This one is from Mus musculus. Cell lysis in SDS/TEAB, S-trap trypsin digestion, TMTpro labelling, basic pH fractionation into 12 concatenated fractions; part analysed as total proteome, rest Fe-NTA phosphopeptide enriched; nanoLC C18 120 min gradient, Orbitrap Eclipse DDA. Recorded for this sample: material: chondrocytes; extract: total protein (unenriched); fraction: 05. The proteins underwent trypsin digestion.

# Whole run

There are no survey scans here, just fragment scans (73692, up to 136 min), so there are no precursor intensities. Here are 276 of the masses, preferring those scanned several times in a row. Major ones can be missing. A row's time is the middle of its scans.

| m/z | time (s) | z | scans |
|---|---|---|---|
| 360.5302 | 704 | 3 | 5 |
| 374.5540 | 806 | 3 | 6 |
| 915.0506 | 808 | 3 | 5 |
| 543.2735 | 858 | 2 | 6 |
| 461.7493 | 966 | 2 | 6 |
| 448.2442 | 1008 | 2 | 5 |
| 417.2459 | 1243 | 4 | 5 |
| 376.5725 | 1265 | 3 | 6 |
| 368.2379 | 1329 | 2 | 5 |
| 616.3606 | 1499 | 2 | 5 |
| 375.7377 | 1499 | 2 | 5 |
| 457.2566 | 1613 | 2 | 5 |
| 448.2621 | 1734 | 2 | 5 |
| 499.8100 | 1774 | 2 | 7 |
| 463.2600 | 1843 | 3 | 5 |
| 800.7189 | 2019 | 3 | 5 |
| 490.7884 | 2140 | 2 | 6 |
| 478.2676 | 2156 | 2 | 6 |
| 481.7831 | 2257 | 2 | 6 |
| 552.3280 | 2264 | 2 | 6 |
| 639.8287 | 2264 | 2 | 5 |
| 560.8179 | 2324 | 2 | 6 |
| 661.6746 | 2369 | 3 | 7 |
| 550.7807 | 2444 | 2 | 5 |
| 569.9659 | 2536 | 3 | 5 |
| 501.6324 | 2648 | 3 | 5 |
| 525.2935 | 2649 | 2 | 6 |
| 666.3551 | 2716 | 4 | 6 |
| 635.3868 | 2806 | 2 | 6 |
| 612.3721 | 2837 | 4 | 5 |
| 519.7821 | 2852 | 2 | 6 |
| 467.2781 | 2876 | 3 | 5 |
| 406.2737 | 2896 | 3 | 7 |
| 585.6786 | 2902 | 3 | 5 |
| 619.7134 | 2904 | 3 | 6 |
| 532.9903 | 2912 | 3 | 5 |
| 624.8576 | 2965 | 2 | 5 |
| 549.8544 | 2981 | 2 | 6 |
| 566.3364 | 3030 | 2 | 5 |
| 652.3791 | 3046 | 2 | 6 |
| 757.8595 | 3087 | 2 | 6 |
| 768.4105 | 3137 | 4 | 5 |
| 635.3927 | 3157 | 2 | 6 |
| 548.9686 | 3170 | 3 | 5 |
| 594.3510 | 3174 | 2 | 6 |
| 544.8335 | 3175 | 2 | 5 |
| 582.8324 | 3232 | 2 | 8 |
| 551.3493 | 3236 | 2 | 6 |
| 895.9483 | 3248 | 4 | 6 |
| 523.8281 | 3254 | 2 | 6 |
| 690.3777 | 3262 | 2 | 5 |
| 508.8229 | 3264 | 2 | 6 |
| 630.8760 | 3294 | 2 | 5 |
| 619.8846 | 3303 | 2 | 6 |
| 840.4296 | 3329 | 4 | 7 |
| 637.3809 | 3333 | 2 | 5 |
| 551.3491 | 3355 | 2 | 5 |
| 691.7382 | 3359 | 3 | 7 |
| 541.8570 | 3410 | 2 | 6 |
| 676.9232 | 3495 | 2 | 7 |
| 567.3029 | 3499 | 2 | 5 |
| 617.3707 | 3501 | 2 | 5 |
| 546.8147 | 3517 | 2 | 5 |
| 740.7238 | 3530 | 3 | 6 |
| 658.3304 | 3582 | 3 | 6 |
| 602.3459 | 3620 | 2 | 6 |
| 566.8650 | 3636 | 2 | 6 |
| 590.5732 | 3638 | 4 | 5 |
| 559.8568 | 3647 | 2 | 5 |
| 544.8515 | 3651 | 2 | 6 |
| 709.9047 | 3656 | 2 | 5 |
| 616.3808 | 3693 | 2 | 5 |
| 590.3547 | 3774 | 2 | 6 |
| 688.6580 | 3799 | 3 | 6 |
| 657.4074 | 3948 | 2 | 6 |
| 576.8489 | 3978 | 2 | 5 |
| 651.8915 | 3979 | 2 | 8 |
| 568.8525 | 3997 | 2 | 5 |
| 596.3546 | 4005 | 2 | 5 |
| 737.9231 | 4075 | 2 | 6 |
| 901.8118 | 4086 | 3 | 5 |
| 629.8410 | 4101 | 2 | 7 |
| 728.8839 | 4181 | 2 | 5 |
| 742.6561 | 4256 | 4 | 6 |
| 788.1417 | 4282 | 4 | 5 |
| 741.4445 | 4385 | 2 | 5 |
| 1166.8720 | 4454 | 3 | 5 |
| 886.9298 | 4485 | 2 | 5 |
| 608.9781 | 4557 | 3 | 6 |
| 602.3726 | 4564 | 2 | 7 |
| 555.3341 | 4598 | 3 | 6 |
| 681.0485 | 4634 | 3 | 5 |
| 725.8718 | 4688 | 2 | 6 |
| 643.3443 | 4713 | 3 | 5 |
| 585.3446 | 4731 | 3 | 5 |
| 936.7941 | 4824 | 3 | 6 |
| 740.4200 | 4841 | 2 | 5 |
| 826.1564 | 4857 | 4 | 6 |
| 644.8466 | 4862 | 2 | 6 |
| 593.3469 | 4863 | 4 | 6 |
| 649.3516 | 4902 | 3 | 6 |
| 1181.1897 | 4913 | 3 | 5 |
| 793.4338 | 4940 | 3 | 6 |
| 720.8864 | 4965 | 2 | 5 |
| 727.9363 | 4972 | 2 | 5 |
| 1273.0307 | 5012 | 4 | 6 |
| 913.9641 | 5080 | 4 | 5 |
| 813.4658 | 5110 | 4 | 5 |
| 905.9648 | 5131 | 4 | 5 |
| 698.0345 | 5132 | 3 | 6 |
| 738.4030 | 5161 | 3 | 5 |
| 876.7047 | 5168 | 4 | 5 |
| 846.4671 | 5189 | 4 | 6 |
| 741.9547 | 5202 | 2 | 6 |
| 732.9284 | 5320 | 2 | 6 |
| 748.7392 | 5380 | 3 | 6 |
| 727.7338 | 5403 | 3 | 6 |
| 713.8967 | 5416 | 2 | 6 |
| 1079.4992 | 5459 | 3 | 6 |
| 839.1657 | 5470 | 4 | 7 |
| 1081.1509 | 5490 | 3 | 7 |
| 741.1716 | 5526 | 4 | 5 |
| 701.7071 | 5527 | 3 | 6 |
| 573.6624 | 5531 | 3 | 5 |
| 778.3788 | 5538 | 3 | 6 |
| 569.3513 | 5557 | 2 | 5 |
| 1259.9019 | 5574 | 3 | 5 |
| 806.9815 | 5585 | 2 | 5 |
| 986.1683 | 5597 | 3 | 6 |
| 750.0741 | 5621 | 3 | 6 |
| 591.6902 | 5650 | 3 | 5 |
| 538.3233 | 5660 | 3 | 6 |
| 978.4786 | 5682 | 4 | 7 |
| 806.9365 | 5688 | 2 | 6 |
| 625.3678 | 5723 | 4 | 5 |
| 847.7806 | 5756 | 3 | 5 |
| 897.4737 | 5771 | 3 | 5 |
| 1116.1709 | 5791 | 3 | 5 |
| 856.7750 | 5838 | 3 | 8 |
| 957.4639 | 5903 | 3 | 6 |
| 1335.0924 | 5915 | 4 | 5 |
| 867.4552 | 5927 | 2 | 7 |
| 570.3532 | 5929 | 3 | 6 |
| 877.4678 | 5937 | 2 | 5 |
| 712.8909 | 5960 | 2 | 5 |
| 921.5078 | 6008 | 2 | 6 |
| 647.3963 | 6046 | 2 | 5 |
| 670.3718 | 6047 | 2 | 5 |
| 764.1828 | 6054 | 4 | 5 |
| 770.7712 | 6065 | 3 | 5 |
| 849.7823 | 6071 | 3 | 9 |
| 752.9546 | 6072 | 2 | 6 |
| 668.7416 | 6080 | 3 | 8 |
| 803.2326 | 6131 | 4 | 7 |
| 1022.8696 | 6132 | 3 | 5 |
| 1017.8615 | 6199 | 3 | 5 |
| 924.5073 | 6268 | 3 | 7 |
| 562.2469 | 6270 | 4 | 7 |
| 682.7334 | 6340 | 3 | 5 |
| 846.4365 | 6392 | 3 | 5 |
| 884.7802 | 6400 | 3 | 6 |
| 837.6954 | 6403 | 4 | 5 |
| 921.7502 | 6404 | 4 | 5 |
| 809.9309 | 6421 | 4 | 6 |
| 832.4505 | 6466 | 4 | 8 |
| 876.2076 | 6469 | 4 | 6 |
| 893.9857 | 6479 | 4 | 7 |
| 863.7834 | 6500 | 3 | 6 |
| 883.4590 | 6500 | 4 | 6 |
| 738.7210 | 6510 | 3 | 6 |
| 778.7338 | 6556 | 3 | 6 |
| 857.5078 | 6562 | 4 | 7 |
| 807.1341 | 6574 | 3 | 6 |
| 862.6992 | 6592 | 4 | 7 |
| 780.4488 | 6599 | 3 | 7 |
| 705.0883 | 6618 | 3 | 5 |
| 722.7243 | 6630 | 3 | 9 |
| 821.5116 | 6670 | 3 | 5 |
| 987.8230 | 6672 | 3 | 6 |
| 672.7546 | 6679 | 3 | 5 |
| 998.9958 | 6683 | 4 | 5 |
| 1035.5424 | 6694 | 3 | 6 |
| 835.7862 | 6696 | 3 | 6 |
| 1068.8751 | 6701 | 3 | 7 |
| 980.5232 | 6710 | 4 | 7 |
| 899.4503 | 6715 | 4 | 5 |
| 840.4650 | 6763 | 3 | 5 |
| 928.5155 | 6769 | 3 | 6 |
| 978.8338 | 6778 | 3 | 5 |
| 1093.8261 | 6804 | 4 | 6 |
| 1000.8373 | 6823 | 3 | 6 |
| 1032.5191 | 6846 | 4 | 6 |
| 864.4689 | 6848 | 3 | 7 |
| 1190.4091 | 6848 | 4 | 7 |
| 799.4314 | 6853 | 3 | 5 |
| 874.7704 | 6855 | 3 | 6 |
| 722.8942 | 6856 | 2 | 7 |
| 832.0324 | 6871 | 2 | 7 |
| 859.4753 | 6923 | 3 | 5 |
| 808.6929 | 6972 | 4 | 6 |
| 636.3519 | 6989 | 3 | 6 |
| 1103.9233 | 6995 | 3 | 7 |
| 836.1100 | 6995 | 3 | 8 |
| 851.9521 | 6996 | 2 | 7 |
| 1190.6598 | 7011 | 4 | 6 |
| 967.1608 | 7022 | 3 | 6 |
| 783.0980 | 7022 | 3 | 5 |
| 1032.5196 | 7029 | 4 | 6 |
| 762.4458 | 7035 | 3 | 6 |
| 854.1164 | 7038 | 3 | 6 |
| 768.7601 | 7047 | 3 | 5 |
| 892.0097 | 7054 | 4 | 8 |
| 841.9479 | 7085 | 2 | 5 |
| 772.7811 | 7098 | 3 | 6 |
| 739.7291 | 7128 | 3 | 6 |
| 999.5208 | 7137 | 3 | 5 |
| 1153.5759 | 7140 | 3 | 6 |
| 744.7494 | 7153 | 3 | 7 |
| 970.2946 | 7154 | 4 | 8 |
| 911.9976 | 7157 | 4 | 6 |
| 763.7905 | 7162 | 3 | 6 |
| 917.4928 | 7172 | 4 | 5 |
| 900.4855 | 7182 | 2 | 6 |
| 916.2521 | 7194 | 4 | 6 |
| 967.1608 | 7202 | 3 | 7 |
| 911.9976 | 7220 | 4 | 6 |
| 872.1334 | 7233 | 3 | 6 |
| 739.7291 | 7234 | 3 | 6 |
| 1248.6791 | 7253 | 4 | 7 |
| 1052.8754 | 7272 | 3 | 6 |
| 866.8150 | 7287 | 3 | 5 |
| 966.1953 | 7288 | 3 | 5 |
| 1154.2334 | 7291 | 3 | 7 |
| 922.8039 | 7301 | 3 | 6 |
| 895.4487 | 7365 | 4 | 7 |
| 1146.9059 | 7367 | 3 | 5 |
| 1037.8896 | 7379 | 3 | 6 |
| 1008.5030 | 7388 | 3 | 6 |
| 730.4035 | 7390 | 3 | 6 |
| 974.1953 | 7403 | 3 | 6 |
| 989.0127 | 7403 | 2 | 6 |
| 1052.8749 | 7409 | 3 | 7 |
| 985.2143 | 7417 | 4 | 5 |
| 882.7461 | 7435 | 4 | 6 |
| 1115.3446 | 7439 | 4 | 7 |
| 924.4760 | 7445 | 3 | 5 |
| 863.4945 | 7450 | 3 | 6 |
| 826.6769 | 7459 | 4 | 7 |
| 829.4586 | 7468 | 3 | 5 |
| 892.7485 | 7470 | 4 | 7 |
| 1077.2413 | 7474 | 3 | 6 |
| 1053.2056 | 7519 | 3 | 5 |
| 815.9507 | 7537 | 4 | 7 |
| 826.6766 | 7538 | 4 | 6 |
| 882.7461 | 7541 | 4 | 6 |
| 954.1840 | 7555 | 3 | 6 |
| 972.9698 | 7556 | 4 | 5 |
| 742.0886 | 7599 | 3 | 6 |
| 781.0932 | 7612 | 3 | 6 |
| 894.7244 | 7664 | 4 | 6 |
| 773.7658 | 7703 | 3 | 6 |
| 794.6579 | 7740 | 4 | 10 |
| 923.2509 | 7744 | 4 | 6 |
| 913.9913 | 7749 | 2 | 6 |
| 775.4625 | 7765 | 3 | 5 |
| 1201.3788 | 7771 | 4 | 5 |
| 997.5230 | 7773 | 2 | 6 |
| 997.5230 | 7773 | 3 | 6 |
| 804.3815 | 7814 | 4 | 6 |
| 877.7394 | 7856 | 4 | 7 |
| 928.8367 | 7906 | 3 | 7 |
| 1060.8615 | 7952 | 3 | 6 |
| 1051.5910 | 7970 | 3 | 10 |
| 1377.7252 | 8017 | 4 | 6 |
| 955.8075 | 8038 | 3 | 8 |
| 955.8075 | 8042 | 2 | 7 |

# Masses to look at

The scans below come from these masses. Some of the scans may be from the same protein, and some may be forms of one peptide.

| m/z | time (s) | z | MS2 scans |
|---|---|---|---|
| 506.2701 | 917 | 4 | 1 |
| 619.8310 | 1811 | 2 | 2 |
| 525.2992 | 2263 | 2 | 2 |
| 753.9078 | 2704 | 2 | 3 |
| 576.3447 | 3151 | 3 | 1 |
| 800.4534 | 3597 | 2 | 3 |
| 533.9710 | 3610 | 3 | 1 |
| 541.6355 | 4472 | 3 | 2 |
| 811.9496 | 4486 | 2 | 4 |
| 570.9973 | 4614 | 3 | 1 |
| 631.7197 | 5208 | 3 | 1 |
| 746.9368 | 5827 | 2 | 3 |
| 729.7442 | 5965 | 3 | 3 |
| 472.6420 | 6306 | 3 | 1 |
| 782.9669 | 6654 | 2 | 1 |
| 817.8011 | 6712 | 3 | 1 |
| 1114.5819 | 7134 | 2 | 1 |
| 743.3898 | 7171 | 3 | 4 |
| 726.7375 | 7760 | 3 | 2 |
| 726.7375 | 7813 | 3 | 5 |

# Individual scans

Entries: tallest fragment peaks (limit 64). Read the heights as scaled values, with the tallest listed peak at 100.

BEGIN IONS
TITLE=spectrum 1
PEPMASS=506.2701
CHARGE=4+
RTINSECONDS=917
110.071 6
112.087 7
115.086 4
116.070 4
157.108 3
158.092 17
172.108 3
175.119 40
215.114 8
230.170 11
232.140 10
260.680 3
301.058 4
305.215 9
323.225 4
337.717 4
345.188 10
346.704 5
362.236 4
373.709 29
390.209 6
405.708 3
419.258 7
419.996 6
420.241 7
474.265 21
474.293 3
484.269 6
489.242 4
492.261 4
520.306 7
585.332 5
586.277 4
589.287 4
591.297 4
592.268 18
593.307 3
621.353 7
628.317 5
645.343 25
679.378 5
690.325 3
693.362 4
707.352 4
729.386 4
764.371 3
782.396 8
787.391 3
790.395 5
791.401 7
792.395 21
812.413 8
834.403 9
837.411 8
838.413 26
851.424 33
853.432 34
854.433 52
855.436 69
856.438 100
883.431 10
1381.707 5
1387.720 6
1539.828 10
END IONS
What each peak is: nothing assigned
Candidate: unassigned

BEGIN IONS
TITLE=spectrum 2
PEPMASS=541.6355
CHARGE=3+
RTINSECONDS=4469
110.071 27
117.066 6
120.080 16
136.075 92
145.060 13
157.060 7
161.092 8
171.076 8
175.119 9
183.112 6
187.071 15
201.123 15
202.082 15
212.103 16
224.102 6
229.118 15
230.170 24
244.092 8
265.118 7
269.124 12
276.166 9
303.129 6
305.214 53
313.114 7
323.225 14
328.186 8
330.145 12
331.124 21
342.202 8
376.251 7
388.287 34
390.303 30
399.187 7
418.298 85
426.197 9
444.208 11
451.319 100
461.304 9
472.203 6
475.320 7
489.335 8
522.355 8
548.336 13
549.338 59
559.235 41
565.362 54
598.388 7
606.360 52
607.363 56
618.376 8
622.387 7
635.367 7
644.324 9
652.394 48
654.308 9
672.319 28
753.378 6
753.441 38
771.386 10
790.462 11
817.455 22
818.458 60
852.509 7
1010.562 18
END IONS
What each peak is: 117.066 a2 | 145.060 b2 | 202.082 b3 | 244.092 int. GGE | 303.129 a4 | 305.214 whole tag | 313.114 b4-H2O | 328.186 int. DIV | 331.124 b4 | 342.202 int. LDI | 426.197 b5-H2O | 444.208 b5 | 451.319 y1 | 548.336 y2-NH3 | 559.235 b6 | 565.362 y2 | 635.367 y3-NH3 | 644.324 a7 | 652.394 y3 | 654.308 b7-H2O | 672.319 b7 | 753.378 b8-H2O | 753.441 y4 | 771.386 b8 | 852.509 y5
Candidate: SGGELDIVVTSNK[TMTpro]
Assignment confidence: confident
Protein: Protein PRRC1 (Prrc1, Q3UPH1)

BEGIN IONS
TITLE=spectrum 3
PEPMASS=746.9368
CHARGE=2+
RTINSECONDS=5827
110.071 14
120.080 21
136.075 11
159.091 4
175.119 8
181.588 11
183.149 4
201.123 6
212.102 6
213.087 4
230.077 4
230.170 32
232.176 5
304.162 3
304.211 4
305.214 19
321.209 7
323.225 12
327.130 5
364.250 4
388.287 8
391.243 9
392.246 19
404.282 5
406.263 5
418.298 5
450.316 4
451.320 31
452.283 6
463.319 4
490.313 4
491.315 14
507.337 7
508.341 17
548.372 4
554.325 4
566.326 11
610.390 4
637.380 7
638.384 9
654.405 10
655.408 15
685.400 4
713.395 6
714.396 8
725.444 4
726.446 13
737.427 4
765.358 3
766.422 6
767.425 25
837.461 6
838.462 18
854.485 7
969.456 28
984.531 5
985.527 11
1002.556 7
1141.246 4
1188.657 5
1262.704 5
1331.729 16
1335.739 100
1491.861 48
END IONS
What each peak is: 120.080 immonium F | 305.214 whole tag | 364.250 a1 | 392.246 b1 | 451.320 y1 | 463.319 a2 | 491.315 b2 | 508.341 y2 | 610.390 a3 | 638.384 b3 | 655.408 y3 | 726.446 y4 | 767.425 b4 | 838.462 b5 | 985.527 b6 | 1002.556 y6
Candidate: [TMTpro]-SVFEAFGK[TMTpro]
Assignment confidence: confident
Protein: Poly(U)-binding-splicing factor PUF60 (Puf60, Q3UEB3)

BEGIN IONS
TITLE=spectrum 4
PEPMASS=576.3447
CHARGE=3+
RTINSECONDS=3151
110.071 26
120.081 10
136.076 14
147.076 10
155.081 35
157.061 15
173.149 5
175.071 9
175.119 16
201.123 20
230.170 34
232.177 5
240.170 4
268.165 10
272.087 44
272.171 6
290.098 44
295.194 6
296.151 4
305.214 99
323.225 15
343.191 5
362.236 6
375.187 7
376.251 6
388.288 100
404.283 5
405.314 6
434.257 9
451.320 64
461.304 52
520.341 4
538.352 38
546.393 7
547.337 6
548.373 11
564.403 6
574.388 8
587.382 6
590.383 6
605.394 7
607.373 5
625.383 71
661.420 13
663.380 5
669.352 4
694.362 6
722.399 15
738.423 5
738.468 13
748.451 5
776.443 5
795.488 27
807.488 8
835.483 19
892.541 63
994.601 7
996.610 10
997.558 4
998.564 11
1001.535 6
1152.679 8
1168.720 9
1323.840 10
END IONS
What each peak is: 147.076 a2 | 157.061 b2-H2O | 175.071 b2 | 268.165 int. PGL | 272.087 b3-H2O | 290.098 b3 | 305.214 whole tag | 451.320 y1 | 520.341 y2-H2O | 538.352 y2 | 547.337 y10+++ | 587.382 int. K[TMTpro]PG | 607.373 y3-H2O | 625.383 y3 | 661.420 int. DIK[TMTpro] | 738.468 y4 | 748.451 int. SDIK[TMTpro] | 795.488 y5 | 807.488 a5 | 835.483 b5 | 892.541 y6
Candidate: SSDIK[TMTpro]PGLSSK[TMTpro]
Assignment confidence: confident
Protein: FMR1-interacting protein NUFIP2 (Nufip2, Q5F2E7)

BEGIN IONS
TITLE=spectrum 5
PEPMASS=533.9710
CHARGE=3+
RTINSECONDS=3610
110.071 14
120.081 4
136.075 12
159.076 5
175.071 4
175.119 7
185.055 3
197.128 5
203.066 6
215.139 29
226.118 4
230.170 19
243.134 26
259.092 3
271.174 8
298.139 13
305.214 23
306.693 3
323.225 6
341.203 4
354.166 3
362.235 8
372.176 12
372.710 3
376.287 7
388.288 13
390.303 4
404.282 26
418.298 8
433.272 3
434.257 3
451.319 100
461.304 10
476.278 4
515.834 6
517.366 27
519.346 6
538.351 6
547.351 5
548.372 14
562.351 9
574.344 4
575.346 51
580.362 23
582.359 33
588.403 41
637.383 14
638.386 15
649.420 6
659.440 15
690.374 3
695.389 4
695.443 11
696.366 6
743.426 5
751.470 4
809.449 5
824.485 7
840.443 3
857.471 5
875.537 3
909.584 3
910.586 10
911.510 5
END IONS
What each peak is: 136.075 immonium Y | 305.214 whole tag | 362.235 b1 | 451.319 y1 | 461.304 b2 | 547.351 a3 | 562.351 y2-H2O | 575.346 b3 | 580.362 y2 | 857.471 b6
Candidate: [TMTpro]-GVNPANYEK[TMTpro]
Assignment confidence: confident
Protein: ADP-ribosylhydrolase ARH1 (Adprh, P54923)

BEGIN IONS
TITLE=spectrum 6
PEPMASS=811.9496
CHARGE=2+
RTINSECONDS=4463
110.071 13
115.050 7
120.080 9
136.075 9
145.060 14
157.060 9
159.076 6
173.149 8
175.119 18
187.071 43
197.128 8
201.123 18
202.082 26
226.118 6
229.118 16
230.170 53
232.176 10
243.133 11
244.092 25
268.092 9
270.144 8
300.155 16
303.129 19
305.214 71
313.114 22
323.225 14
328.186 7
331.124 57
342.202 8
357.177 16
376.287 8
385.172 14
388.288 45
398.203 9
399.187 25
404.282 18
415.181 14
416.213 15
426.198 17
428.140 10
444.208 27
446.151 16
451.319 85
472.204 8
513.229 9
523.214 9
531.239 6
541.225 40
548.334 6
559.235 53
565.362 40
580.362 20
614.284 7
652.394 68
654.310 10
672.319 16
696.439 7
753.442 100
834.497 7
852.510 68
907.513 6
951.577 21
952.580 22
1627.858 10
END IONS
Same neutral mass as scan 2, in a different charge state and at about the same time. The peaks in common include that scan's b5, b6, b7, y1, y2, y3, y4 and y5.
What each peak is: 115.050 int. GG | 145.060 b2 | 159.076 int. GE-CO | 187.071 int. GE | 201.123 int. VT | 202.082 b3 | 229.118 int. LD | 243.133 int. EL | 244.092 int. GGE | 300.155 int. GEL | 303.129 a4 | 305.214 whole tag | 313.114 b4-H2O | 328.186 int. DIV | 331.124 b4 | 342.202 int. LDI | 357.177 int. GGEL | 415.181 int. GELD | 416.213 a5 | 426.198 b5-H2O | 444.208 b5 | 451.319 y1 | 531.239 a6 | 541.225 b6-H2O | 548.334 y2-NH3 | 559.235 b6 | 565.362 y2 | 652.394 y3 | 654.310 b7-H2O | 672.319 b7 | 753.442 y4 | 834.497 y5-H2O | 852.510 y5 | 951.577 y6 | 952.580 y6 isotope
Candidate: SGGELDIVVTSNK[TMTpro]
Assignment confidence: confident
Protein: Protein PRRC1 (Prrc1, Q3UPH1)

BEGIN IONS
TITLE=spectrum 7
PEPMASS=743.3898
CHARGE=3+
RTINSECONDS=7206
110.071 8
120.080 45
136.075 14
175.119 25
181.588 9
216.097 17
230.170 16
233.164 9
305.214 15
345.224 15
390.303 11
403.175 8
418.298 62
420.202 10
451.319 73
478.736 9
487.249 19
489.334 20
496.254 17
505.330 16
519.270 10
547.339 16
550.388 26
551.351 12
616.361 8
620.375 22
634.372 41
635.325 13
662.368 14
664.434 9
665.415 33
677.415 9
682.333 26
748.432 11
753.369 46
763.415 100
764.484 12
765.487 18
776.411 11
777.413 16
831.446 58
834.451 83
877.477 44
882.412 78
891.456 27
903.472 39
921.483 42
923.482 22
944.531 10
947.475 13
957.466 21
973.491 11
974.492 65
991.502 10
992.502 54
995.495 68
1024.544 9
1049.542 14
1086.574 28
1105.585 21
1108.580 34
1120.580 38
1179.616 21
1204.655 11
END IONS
What each peak is: 136.075 immonium Y | 175.119 y1 | 216.097 int. SQ | 305.214 whole tag | 390.303 a1 | 403.175 y3-NH3 | 418.298 b1 | 420.202 y3 | 505.330 b2 | 519.270 y4 | 616.361 b3-H2O | 634.372 b3 | 682.333 y5 | 753.369 y6 | 763.415 b4 | 834.451 b5 | 882.412 y7 | 903.472 b6-H2O | 921.483 b6 | 995.495 y8 | 1049.542 b7 | 1108.580 y9 | 1120.580 b8 | 1179.616 y10
Candidate: [TMTpro]-LSEEASQALIEAYVNMR
Assignment confidence: confident
Protein: DNA replication licensing factor MCM4 (Mcm4, P49717)

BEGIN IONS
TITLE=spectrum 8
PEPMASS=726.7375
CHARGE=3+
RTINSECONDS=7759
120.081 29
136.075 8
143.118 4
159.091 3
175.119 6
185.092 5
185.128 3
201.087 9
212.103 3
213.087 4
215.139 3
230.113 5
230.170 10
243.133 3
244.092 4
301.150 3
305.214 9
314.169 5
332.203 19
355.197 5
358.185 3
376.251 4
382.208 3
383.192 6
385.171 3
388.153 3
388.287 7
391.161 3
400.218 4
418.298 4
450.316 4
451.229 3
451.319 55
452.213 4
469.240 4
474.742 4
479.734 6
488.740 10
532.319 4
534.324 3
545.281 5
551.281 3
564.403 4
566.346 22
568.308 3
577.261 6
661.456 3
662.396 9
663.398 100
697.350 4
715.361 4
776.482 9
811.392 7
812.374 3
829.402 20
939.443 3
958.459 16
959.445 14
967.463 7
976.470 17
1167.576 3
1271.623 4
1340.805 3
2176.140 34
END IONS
What each peak is: 120.081 immonium F | 185.128 int. IA | 201.087 int. AE | 212.103 b2-H2O | 213.087 b2-NH3 | 215.139 int. EL-CO | 230.113 b2 | 243.133 int. EL | 244.092 int. EN | 301.150 b3 | 305.214 whole tag | 314.169 int. IAE | 332.203 y3++ | 382.208 b4-H2O | 383.192 b4-NH3 | 391.161 int. ENF | 400.218 b4 | 451.319 y1 | 469.240 b5-H2O | 566.346 y2 | 568.308 b6-H2O | 663.398 y3 | 697.350 b7-H2O | 715.361 b7 | 776.482 y4 | 811.392 b8-H2O | 812.374 b8-NH3 | 829.402 b8 | 958.459 b9-H2O | 959.445 b9-NH3 | 976.470 b9 | 1271.623 b12-H2O
Candidate: QTAVSVENFIAELLPDK[TMTpro]
Assignment confidence: confident
Protein: Protein PRRC1 (Prrc1, Q3UPH1)

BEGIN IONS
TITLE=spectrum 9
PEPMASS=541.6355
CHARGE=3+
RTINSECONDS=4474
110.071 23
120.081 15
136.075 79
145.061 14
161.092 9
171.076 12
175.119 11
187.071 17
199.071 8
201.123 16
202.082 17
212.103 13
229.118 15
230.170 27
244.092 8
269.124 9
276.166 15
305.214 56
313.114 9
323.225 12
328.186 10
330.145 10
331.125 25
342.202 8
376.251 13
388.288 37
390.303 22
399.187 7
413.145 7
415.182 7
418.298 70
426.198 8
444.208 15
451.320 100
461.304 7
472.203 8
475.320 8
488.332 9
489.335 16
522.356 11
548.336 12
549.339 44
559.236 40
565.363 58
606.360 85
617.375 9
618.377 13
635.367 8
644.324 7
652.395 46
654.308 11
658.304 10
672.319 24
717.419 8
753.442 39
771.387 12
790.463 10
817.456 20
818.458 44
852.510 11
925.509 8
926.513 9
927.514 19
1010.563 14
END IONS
The same precursor as scan 2 and at about the same time. Shared peaks include that scan's b6, b7, b8, y1, y2, y3, y4 and y5.
What each peak is: 145.061 b2 | 202.082 b3 | 244.092 int. GGE | 305.214 whole tag | 313.114 b4-H2O | 328.186 int. DIV | 331.125 b4 | 342.202 int. LDI | 415.182 int. GELD | 426.198 b5-H2O | 444.208 b5 | 451.320 y1 | 548.336 y2-NH3 | 559.236 b6 | 565.363 y2 | 635.367 y3-NH3 | 644.324 a7 | 652.395 y3 | 654.308 b7-H2O | 672.319 b7 | 753.442 y4 | 771.387 b8 | 852.510 y5
Candidate: SGGELDIVVTSNK[TMTpro]
Assignment confidence: confident
Protein: Protein PRRC1 (Prrc1, Q3UPH1)

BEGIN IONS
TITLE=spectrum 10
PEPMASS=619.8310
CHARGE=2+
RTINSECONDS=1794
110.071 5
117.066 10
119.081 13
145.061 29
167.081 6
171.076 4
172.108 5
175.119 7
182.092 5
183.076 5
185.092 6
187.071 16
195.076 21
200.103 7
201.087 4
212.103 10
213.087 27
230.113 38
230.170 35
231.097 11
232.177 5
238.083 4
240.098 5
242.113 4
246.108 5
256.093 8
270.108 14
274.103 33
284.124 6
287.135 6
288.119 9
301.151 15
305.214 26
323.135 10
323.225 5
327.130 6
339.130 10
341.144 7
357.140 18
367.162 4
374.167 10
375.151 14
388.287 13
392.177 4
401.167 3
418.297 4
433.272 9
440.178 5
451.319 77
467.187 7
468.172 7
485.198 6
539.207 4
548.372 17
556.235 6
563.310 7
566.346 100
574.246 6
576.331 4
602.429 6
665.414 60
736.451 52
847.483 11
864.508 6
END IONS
What each peak is: 117.066 a2 | 145.061 b2 | 172.108 int. QA-CO | 187.071 int. GE | 200.103 int. QA | 212.103 int. TQ-H2O | 213.087 int. ET-H2O | 230.113 int. TQ | 231.097 int. ET | 246.108 a3 | 256.093 b3-H2O | 270.108 int. GET-H2O | 274.103 b3 | 288.119 int. GET | 301.151 int. TQA | 305.214 whole tag | 357.140 b4-H2O | 375.151 b4 | 451.319 y1 | 485.198 b5-H2O | 556.235 b6-H2O | 566.346 y2 | 574.246 b6 | 665.414 y3 | 736.451 y4 | 847.483 y5-NH3 | 864.508 y5
Candidate: SGETQAVDK[TMTpro]
Assignment confidence: confident
Protein: FMR1-interacting protein NUFIP2 (Nufip2, Q5F2E7)

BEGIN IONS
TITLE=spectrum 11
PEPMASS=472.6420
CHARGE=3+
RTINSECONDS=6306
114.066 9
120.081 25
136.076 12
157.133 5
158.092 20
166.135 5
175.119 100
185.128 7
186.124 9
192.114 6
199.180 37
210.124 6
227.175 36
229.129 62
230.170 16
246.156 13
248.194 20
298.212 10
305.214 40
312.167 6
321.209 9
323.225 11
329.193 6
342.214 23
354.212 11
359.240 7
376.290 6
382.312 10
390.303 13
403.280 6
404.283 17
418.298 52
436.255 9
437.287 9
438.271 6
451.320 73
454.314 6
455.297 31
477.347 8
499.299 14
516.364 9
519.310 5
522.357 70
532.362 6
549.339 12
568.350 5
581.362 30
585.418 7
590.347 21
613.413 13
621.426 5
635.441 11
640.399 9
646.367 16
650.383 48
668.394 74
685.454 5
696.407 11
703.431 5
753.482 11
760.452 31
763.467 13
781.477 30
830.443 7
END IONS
What each peak is: 136.076 immonium Y | 298.212 int. LLA | 305.214 whole tag | 390.303 a1 | 418.298 b1 | 451.320 y1 | 522.357 y2 | 581.362 b2 | 635.441 y3 | 640.399 a3 | 650.383 b3-H2O | 668.394 b3 | 753.482 a4 | 763.467 b4-H2O | 781.477 b4
Candidate: [TMTpro]-LYSLLAK[TMTpro]
Assignment confidence: confident
Protein: ADP-ribosylhydrolase ARH1 (Adprh, P54923)

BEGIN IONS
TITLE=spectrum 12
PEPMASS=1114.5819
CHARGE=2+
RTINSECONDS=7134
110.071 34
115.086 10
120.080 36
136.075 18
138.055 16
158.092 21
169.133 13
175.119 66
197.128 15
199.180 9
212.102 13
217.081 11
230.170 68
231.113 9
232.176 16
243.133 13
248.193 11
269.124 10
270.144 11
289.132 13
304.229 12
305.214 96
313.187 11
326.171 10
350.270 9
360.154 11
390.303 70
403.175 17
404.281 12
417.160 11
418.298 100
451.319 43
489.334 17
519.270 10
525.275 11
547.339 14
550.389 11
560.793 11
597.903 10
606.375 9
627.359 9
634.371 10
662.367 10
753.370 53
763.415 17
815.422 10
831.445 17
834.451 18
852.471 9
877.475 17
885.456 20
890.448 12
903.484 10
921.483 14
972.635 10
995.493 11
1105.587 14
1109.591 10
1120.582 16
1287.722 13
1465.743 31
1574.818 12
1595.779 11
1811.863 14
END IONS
The same neutral mass as scan 7, in a different charge state. Recurring here: scan 7's b4, b5, b6, b8, y1, y4, y6 and y8.
What each peak is: 136.075 immonium Y | 158.092 y1-NH3 | 175.119 y1 | 217.081 int. SE | 243.133 int. IE | 289.132 y2-NH3 | 305.214 whole tag | 313.187 int. QAL | 390.303 a1 | 403.175 y3-NH3 | 417.160 int. SEEA | 418.298 b1 | 519.270 y4 | 606.375 a3 | 634.371 b3 | 753.370 y6 | 763.415 b4 | 834.451 b5 | 921.483 b6 | 995.493 y8 | 1120.582 b8 | 1465.743 y13
Candidate: [TMTpro]-LSEEASQALIEAYVNMR
Assignment confidence: confident
Protein: DNA replication licensing factor MCM4 (Mcm4, P49717)

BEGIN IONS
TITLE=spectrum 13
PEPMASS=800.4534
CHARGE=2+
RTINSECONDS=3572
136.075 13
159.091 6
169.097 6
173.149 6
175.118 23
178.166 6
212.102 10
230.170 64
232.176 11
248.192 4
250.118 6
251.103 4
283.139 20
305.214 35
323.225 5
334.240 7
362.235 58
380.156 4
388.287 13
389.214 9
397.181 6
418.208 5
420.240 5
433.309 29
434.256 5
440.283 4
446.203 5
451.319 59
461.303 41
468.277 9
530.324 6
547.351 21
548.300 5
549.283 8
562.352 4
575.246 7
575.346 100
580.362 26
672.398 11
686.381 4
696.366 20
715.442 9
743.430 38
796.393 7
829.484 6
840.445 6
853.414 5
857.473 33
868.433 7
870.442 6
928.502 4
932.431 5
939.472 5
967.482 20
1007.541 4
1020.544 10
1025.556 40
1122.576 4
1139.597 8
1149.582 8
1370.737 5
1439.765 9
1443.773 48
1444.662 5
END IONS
The same neutral mass as scan 5, at another charge. Shared peaks include that scan's b1, b2, b3, b6, y1 and y2.
What each peak is: 136.075 immonium Y | 169.097 int. PA | 212.102 int. NP | 283.139 int. NPA | 305.214 whole tag | 334.240 a1 | 362.235 b1 | 397.181 int. NPAN | 433.309 a2 | 446.203 int. PANY | 451.319 y1 | 461.303 b2 | 547.351 a3 | 562.352 y2-H2O | 575.246 int. PANYE | 575.346 b3 | 580.362 y2 | 672.398 b4 | 715.442 a5 | 743.430 b5 | 829.484 a6 | 840.445 b6-NH3 | 857.473 b6 | 928.502 y5 | 1007.541 y6-H2O | 1020.544 b7 | 1025.556 y6 | 1122.576 y7-NH3 | 1139.597 y7 | 1149.582 b8
Candidate: [TMTpro]-GVNPANYEK[TMTpro]
Assignment confidence: confident
Protein: ADP-ribosylhydrolase ARH1 (Adprh, P54923)

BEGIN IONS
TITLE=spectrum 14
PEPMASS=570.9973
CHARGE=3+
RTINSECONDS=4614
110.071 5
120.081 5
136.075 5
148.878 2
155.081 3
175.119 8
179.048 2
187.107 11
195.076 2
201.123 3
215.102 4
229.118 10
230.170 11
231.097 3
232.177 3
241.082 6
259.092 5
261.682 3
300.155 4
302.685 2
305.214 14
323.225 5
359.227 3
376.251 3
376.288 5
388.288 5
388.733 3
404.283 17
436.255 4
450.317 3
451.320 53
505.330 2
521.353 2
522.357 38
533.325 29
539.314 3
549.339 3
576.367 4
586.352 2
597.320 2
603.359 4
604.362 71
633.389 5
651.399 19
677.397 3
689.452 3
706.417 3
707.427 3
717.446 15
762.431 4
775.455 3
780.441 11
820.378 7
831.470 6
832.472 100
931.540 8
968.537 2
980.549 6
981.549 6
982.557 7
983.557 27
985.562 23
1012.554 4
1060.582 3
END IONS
What each peak is: 187.107 int. DV-CO | 201.123 int. ID-CO | 215.102 int. DV | 229.118 int. ID | 231.097 int. EE-CO | 241.082 int. EE-H2O | 259.092 int. EE | 261.682 y2++ | 300.155 int. AID | 305.214 whole tag | 376.288 a1 | 404.283 b1 | 451.320 y1 | 505.330 a2 | 522.357 y2 | 533.325 b2 | 576.367 a3 | 586.352 b3-H2O | 604.362 b3 | 633.389 y3-H2O | 651.399 y3 | 689.452 a4 | 717.446 b4 | 762.431 y4-H2O | 780.441 y4 | 832.472 b5 | 931.540 b6 | 1060.582 b7
Candidate: [TMTpro]-VEAIDVEEAK[TMTpro]
Assignment confidence: confident
Protein: DNA replication licensing factor MCM4 (Mcm4, P49717)

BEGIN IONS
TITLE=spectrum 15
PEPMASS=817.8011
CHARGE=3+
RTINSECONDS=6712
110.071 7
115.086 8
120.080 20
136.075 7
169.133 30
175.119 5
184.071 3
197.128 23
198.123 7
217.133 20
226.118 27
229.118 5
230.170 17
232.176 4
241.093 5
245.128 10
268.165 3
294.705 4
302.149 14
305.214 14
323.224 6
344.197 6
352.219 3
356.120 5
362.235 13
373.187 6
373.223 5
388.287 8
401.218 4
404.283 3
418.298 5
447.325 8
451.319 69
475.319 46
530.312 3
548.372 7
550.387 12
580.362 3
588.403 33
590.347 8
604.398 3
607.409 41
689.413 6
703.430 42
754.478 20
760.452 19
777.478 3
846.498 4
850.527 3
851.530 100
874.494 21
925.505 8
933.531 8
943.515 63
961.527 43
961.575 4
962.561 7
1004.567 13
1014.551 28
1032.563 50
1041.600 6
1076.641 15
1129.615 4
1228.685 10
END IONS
What each peak is: 120.080 immonium F | 169.133 int. PV-CO | 197.128 int. PV | 198.123 int. PQ-CO | 217.133 int. FP-CO | 226.118 int. PQ | 229.118 int. LD | 245.128 int. FP | 268.165 int. APV | 302.149 int. PFG | 305.214 whole tag | 344.197 int. PVF | 362.235 b1 | 373.187 int. FPQ | 401.218 int. PFGV | 447.325 a2 | 451.319 y1 | 475.319 b2 | 530.312 y7-NH3++ | 550.387 y2 | 588.403 b3 | 607.409 y3 | 703.430 b4 | 754.478 y4 | 760.452 b5 | 846.498 a6 | 851.530 y5 | 874.494 b6 | 933.531 a7 | 943.515 b7-H2O | 961.527 b7 | 962.561 y6-NH3 | 1004.567 a8 | 1014.551 b8-H2O | 1032.563 b8 | 1076.641 y7 | 1129.615 b9 | 1228.685 b10
Candidate: [TMTpro]-GILDGNSAPVFPQPFGVK[TMTpro]
Assignment confidence: confident
Protein: ADP-ribosylhydrolase ARH1 (Adprh, P54923)

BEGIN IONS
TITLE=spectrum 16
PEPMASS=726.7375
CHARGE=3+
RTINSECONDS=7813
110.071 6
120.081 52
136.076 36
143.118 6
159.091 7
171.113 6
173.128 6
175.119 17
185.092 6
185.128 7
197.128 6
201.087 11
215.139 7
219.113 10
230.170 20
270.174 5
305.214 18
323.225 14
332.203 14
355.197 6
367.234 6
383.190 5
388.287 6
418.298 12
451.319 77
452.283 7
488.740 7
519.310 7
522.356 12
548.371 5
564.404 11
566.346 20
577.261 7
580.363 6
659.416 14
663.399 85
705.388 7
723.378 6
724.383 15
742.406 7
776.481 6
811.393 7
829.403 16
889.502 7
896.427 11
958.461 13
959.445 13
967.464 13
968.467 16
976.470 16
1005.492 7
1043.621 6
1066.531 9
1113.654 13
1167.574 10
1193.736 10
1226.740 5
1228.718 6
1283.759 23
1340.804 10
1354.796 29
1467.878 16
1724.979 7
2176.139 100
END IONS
Same precursor as scan 8. The peaks in common include scan 8's b8, b9, y1, y2, y3, y3++ and y4.
What each peak is: 120.081 immonium F | 305.214 whole tag | 332.203 y3++ | 383.190 b4-NH3 | 451.319 y1 | 566.346 y2 | 663.399 y3 | 776.481 y4 | 811.393 b8-H2O | 829.403 b8 | 958.461 b9-H2O | 959.445 b9-NH3 | 976.470 b9
Candidate: QTAVSVENFIAELLPDK[TMTpro]
Assignment confidence: fairly confident
Protein: Protein PRRC1 (Prrc1, Q3UPH1)

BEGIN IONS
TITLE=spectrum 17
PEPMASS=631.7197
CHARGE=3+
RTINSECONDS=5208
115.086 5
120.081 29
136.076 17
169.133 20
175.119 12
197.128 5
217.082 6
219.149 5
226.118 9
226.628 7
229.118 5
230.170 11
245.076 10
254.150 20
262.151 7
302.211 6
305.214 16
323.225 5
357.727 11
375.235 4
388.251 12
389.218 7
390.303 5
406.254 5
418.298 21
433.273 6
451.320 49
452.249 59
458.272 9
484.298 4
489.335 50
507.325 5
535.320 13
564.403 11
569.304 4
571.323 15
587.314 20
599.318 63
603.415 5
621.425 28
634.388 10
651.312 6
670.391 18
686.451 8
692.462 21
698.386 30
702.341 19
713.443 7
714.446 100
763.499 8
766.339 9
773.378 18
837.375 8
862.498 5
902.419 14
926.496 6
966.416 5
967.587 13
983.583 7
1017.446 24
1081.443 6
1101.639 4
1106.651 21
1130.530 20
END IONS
What each peak is: 136.076 immonium Y | 254.150 int. PVG | 305.214 whole tag | 390.303 a1 | 418.298 b1 | 451.320 y1 | 489.335 b2 | 564.403 y2 | 603.415 y3-H2O | 621.425 y3 | 686.451 a4 | 692.462 y4 | 714.446 b4 | 763.499 y5 | 967.587 b7 | 983.583 y7
Candidate: [TMTpro]-IAPQPVGYAAGLK[TMTpro]
Assignment confidence: confident
Protein: Protein PRRC1 (Prrc1, Q3UPH1)

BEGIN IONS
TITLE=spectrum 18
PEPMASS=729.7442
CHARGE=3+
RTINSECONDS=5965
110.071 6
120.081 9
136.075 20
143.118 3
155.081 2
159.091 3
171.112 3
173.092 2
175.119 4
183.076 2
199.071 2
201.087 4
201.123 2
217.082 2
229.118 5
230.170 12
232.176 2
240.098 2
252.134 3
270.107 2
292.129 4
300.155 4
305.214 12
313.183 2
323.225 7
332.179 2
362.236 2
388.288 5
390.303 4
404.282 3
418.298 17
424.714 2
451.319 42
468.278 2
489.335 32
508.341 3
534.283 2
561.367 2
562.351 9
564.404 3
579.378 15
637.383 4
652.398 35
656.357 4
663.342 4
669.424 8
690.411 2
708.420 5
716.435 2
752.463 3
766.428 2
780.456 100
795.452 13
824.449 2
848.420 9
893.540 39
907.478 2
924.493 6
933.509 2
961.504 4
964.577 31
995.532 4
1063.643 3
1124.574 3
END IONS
What each peak is: 136.075 immonium Y | 143.118 int. AV-CO | 171.112 int. AV | 173.092 int. EA-CO | 183.076 int. EA-H2O | 199.071 int. ES-H2O | 201.087 int. EA | 201.123 int. VE-CO | 217.082 int. ES | 229.118 int. VE | 292.129 int. YQ | 300.155 int. AVE | 305.214 whole tag | 390.303 a1 | 418.298 b1 | 451.319 y1 | 489.335 b2 | 561.367 y2-H2O | 562.351 y2-NH3 | 579.378 y2 | 652.398 b3 | 690.411 y3-H2O | 708.420 y3 | 752.463 a4 | 780.456 b4 | 795.452 y4 | 893.540 b5 | 924.493 y5 | 964.577 b6 | 995.532 y6 | 1063.643 b7 | 1124.574 y7
Candidate: [TMTpro]-IAYQLAVEAESEQK[TMTpro]
Assignment confidence: confident
Protein: Coatomer subunit beta' (Copb2, O55029)

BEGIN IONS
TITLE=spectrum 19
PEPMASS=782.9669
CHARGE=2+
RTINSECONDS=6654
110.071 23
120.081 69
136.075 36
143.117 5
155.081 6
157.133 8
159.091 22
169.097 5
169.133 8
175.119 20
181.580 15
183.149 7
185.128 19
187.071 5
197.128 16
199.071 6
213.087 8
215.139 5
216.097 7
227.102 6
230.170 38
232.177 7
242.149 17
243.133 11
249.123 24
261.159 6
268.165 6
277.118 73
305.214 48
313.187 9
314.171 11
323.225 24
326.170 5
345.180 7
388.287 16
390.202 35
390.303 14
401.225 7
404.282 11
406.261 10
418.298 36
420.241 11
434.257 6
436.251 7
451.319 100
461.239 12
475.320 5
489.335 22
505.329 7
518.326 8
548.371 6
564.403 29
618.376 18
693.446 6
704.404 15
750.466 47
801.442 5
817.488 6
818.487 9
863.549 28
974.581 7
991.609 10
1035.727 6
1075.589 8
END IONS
What each peak is: 120.081 immonium F | 157.133 int. LA-CO | 185.128 int. LA | 187.071 int. GE | 215.139 int. EL-CO | 242.149 int. LQ | 243.133 int. EL | 249.123 a2 | 277.118 b2 | 305.214 whole tag | 313.187 int. ALQ | 314.171 int. ELA | 390.202 b3 | 451.319 y1 | 461.239 b4 | 564.403 y2 | 693.446 y3 | 750.466 y4 | 863.549 y5 | 974.581 y6-NH3 | 991.609 y6
Candidate: FELALQLGELK[TMTpro]
Assignment confidence: confident
Protein: Coatomer subunit beta' (Copb2, O55029)

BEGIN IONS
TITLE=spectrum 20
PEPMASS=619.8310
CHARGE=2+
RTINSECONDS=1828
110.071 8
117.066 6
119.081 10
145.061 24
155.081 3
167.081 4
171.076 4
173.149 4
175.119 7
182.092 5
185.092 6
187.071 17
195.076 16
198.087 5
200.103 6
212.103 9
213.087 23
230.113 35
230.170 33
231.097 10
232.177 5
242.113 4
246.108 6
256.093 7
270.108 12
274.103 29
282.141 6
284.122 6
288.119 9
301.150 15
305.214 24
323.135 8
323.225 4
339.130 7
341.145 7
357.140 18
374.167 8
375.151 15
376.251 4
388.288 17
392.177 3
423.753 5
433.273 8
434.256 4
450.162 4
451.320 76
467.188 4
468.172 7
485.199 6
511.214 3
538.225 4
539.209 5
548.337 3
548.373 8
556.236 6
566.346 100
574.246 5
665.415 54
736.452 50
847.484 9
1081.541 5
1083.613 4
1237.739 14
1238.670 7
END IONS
Same precursor as scan 10. Recurring here: scan 10's b2, b3, b4, b6, y1, y2, y3 and y4.
What each peak is: 117.066 a2 | 145.061 b2 | 187.071 int. GE | 200.103 int. QA | 212.103 int. TQ-H2O | 213.087 int. ET-H2O | 230.113 int. TQ | 231.097 int. ET | 246.108 a3 | 256.093 b3-H2O | 270.108 int. GET-H2O | 274.103 b3 | 288.119 int. GET | 301.150 int. TQA | 305.214 whole tag | 357.140 b4-H2O | 375.151 b4 | 423.753 y5-H2O++ | 451.320 y1 | 485.199 b5-H2O | 548.337 y2-H2O | 556.236 b6-H2O | 566.346 y2 | 574.246 b6 | 665.415 y3 | 736.452 y4 | 847.484 y5-NH3
Candidate: SGETQAVDK[TMTpro]
Assignment confidence: confident
Protein: FMR1-interacting protein NUFIP2 (Nufip2, Q5F2E7)

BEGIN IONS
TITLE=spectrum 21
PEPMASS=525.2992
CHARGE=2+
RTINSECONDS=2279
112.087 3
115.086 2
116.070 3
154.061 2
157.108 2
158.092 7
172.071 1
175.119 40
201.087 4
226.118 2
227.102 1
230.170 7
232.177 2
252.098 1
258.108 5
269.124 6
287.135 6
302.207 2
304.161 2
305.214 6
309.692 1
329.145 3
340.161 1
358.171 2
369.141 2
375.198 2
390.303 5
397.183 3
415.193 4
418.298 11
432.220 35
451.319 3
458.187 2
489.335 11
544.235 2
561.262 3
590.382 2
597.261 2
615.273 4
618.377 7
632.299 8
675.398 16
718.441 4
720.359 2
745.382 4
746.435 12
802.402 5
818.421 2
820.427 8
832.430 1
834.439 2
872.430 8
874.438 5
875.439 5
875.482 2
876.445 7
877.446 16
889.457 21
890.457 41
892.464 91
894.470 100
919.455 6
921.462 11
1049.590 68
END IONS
What each peak is: 112.087 immonium R-NH3 | 157.108 y1-H2O | 158.092 y1-NH3 | 175.119 y1 | 258.108 int. AEG | 287.135 y2-NH3 | 304.161 y2 | 305.214 whole tag | 329.145 int. AEGA | 358.171 y3-NH3 | 375.198 y3 | 390.303 a1 | 415.193 y4-NH3 | 418.298 b1 | 432.220 y4 | 489.335 b2 | 544.235 y5-NH3 | 561.262 y5 | 590.382 a3 | 615.273 y6-NH3 | 618.377 b3 | 632.299 y6 | 675.398 b4 | 718.441 a5 | 746.435 b5 | 875.482 b6 | 1049.590 precursor
Candidate: [TMTpro]-LAEGAER
Assignment confidence: confident
Protein: Coatomer subunit beta' (Copb2, O55029) (or a close relative)

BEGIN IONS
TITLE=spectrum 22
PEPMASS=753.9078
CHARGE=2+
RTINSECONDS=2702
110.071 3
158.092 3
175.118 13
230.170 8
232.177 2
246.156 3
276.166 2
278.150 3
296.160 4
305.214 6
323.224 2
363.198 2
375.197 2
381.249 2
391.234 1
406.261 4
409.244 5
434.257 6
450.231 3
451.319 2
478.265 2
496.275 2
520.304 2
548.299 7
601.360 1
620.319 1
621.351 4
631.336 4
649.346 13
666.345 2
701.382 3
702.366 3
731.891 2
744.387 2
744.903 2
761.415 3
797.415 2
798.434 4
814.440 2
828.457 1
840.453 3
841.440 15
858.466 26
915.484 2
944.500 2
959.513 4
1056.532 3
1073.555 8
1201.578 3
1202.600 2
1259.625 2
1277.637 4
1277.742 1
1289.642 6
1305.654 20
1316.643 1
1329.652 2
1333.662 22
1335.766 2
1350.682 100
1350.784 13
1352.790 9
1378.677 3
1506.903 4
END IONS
What each peak is: 158.092 y1-NH3 | 175.118 y1 | 276.166 y2 | 278.150 int. TPP-H2O | 296.160 int. TPP | 305.214 whole tag | 363.198 y3 | 406.261 a1 | 409.244 int. PPTL | 434.257 b1 | 450.231 y4 | 496.275 int. PPTLS | 520.304 a2 | 548.299 b2 | 621.351 a3 | 631.336 b3-H2O | 649.346 b3 | 744.387 y7-NH3 | 744.903 precursor-H2O++ | 761.415 y7 | 840.453 y8-H2O | 841.440 y8-NH3 | 858.466 y8 | 944.500 b6 | 959.513 y9 | 1056.532 y10-NH3 | 1073.555 y10
Candidate: [TMTpro]-ENTPPTLSSTR
Assignment confidence: confident
Protein: Ribonucleoside-diphosphate reductase subunit M2 (Rrm2, P11157)

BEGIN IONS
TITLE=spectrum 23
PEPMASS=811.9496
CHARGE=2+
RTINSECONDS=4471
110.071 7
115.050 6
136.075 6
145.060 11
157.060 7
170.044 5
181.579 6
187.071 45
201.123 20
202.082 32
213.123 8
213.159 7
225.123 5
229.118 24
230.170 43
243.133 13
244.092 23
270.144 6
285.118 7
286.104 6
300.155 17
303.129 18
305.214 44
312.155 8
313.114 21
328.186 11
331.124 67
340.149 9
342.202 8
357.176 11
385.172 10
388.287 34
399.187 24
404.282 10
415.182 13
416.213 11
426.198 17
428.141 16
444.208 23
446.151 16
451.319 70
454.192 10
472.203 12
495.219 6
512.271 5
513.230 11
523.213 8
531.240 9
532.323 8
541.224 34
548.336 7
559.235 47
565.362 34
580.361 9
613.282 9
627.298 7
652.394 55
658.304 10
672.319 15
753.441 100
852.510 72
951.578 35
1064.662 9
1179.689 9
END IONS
Same precursor as scan 6 and at about the same time. Recurring here: that scan's b6, b7, y1, y2, y3, y4, y5 and y6.
What each peak is: 115.050 int. GG | 145.060 b2 | 187.071 int. GE | 201.123 int. VT | 202.082 b3 | 213.159 int. IV | 225.123 int. EL-H2O | 229.118 int. LD | 243.133 int. EL | 244.092 int. GGE | 300.155 int. GEL | 303.129 a4 | 305.214 whole tag | 313.114 b4-H2O | 328.186 int. DIV | 331.124 b4 | 342.202 int. LDI | 357.176 int. GGEL | 415.182 int. GELD | 416.213 a5 | 426.198 b5-H2O | 444.208 b5 | 451.319 y1 | 531.240 a6 | 541.224 b6-H2O | 548.336 y2-NH3 | 559.235 b6 | 565.362 y2 | 652.394 y3 | 672.319 b7 | 753.441 y4 | 852.510 y5 | 951.578 y6 | 1064.662 y7 | 1179.689 y8
Candidate: SGGELDIVVTSNK[TMTpro]
Assignment confidence: confident
Protein: Protein PRRC1 (Prrc1, Q3UPH1)

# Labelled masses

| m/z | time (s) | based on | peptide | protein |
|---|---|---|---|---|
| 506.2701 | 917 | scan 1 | unknown | - |
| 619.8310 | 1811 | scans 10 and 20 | SGETQAVDK[TMTpro] | Nufip2 |
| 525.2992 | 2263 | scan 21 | [TMTpro]-LAEGAER | Copb2 (or a close relative) |
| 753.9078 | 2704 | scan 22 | [TMTpro]-ENTPPTLSSTR | Rrm2 |
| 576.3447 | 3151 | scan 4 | SSDIK[TMTpro]PGLSSK[TMTpro] | Nufip2 |
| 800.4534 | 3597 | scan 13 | [TMTpro]-GVNPANYEK[TMTpro] | Adprh |
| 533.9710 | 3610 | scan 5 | [TMTpro]-GVNPANYEK[TMTpro] | Adprh |
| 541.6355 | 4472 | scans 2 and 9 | SGGELDIVVTSNK[TMTpro] | Prrc1 |
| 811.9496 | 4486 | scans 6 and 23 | SGGELDIVVTSNK[TMTpro] | Prrc1 |
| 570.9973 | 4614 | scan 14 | [TMTpro]-VEAIDVEEAK[TMTpro] | Mcm4 |
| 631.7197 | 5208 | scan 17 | [TMTpro]-IAPQPVGYAAGLK[TMTpro] | Prrc1 |
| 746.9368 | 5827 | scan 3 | [TMTpro]-SVFEAFGK[TMTpro] | Puf60 |
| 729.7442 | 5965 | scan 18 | [TMTpro]-IAYQLAVEAESEQK[TMTpro] | Copb2 |
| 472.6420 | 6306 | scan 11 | [TMTpro]-LYSLLAK[TMTpro] | Adprh |
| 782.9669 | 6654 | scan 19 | FELALQLGELK[TMTpro] | Copb2 |
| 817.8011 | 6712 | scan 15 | [TMTpro]-GILDGNSAPVFPQPFGVK[TMTpro] | Adprh |
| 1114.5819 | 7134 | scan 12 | [TMTpro]-LSEEASQALIEAYVNMR | Mcm4 |
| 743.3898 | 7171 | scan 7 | [TMTpro]-LSEEASQALIEAYVNMR | Mcm4 |
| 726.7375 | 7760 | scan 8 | QTAVSVENFIAELLPDK[TMTpro] | Prrc1 |
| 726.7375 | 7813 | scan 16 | QTAVSVENFIAELLPDK[TMTpro] | Prrc1 |

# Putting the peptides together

- Scans 2, 6, 8, 9, 16, 17 and 23: 3 peptides of Protein PRRC1 (Prrc1, Q3UPH1). These scans cover residues 252-264, 293-305 and 324-340 of its 443 residues.
- Scans 4, 10 and 20: 2 peptides of FMR1-interacting protein NUFIP2 (Nufip2, Q5F2E7). These scans cover residues 173-181 and 303-313 of its 692 residues.
- Scans 5, 11, 13 and 15: 3 peptides of ADP-ribosylhydrolase ARH1 (Adprh, P54923). These scans cover residues 84-90, 240-257 and 327-335 of its 362 residues.
- Scans 7, 12 and 14: 2 peptides of DNA replication licensing factor MCM4 (Mcm4, P49717). These scans cover residues 701-717 and 752-761 of its 862 residues.
- Scans 18, 19 and 21: 3 peptides of Coatomer subunit beta' (Copb2, O55029). These scans cover residues 645-669 and 715-721 of its 905 residues. 1 of the peptides could also come from a close relative.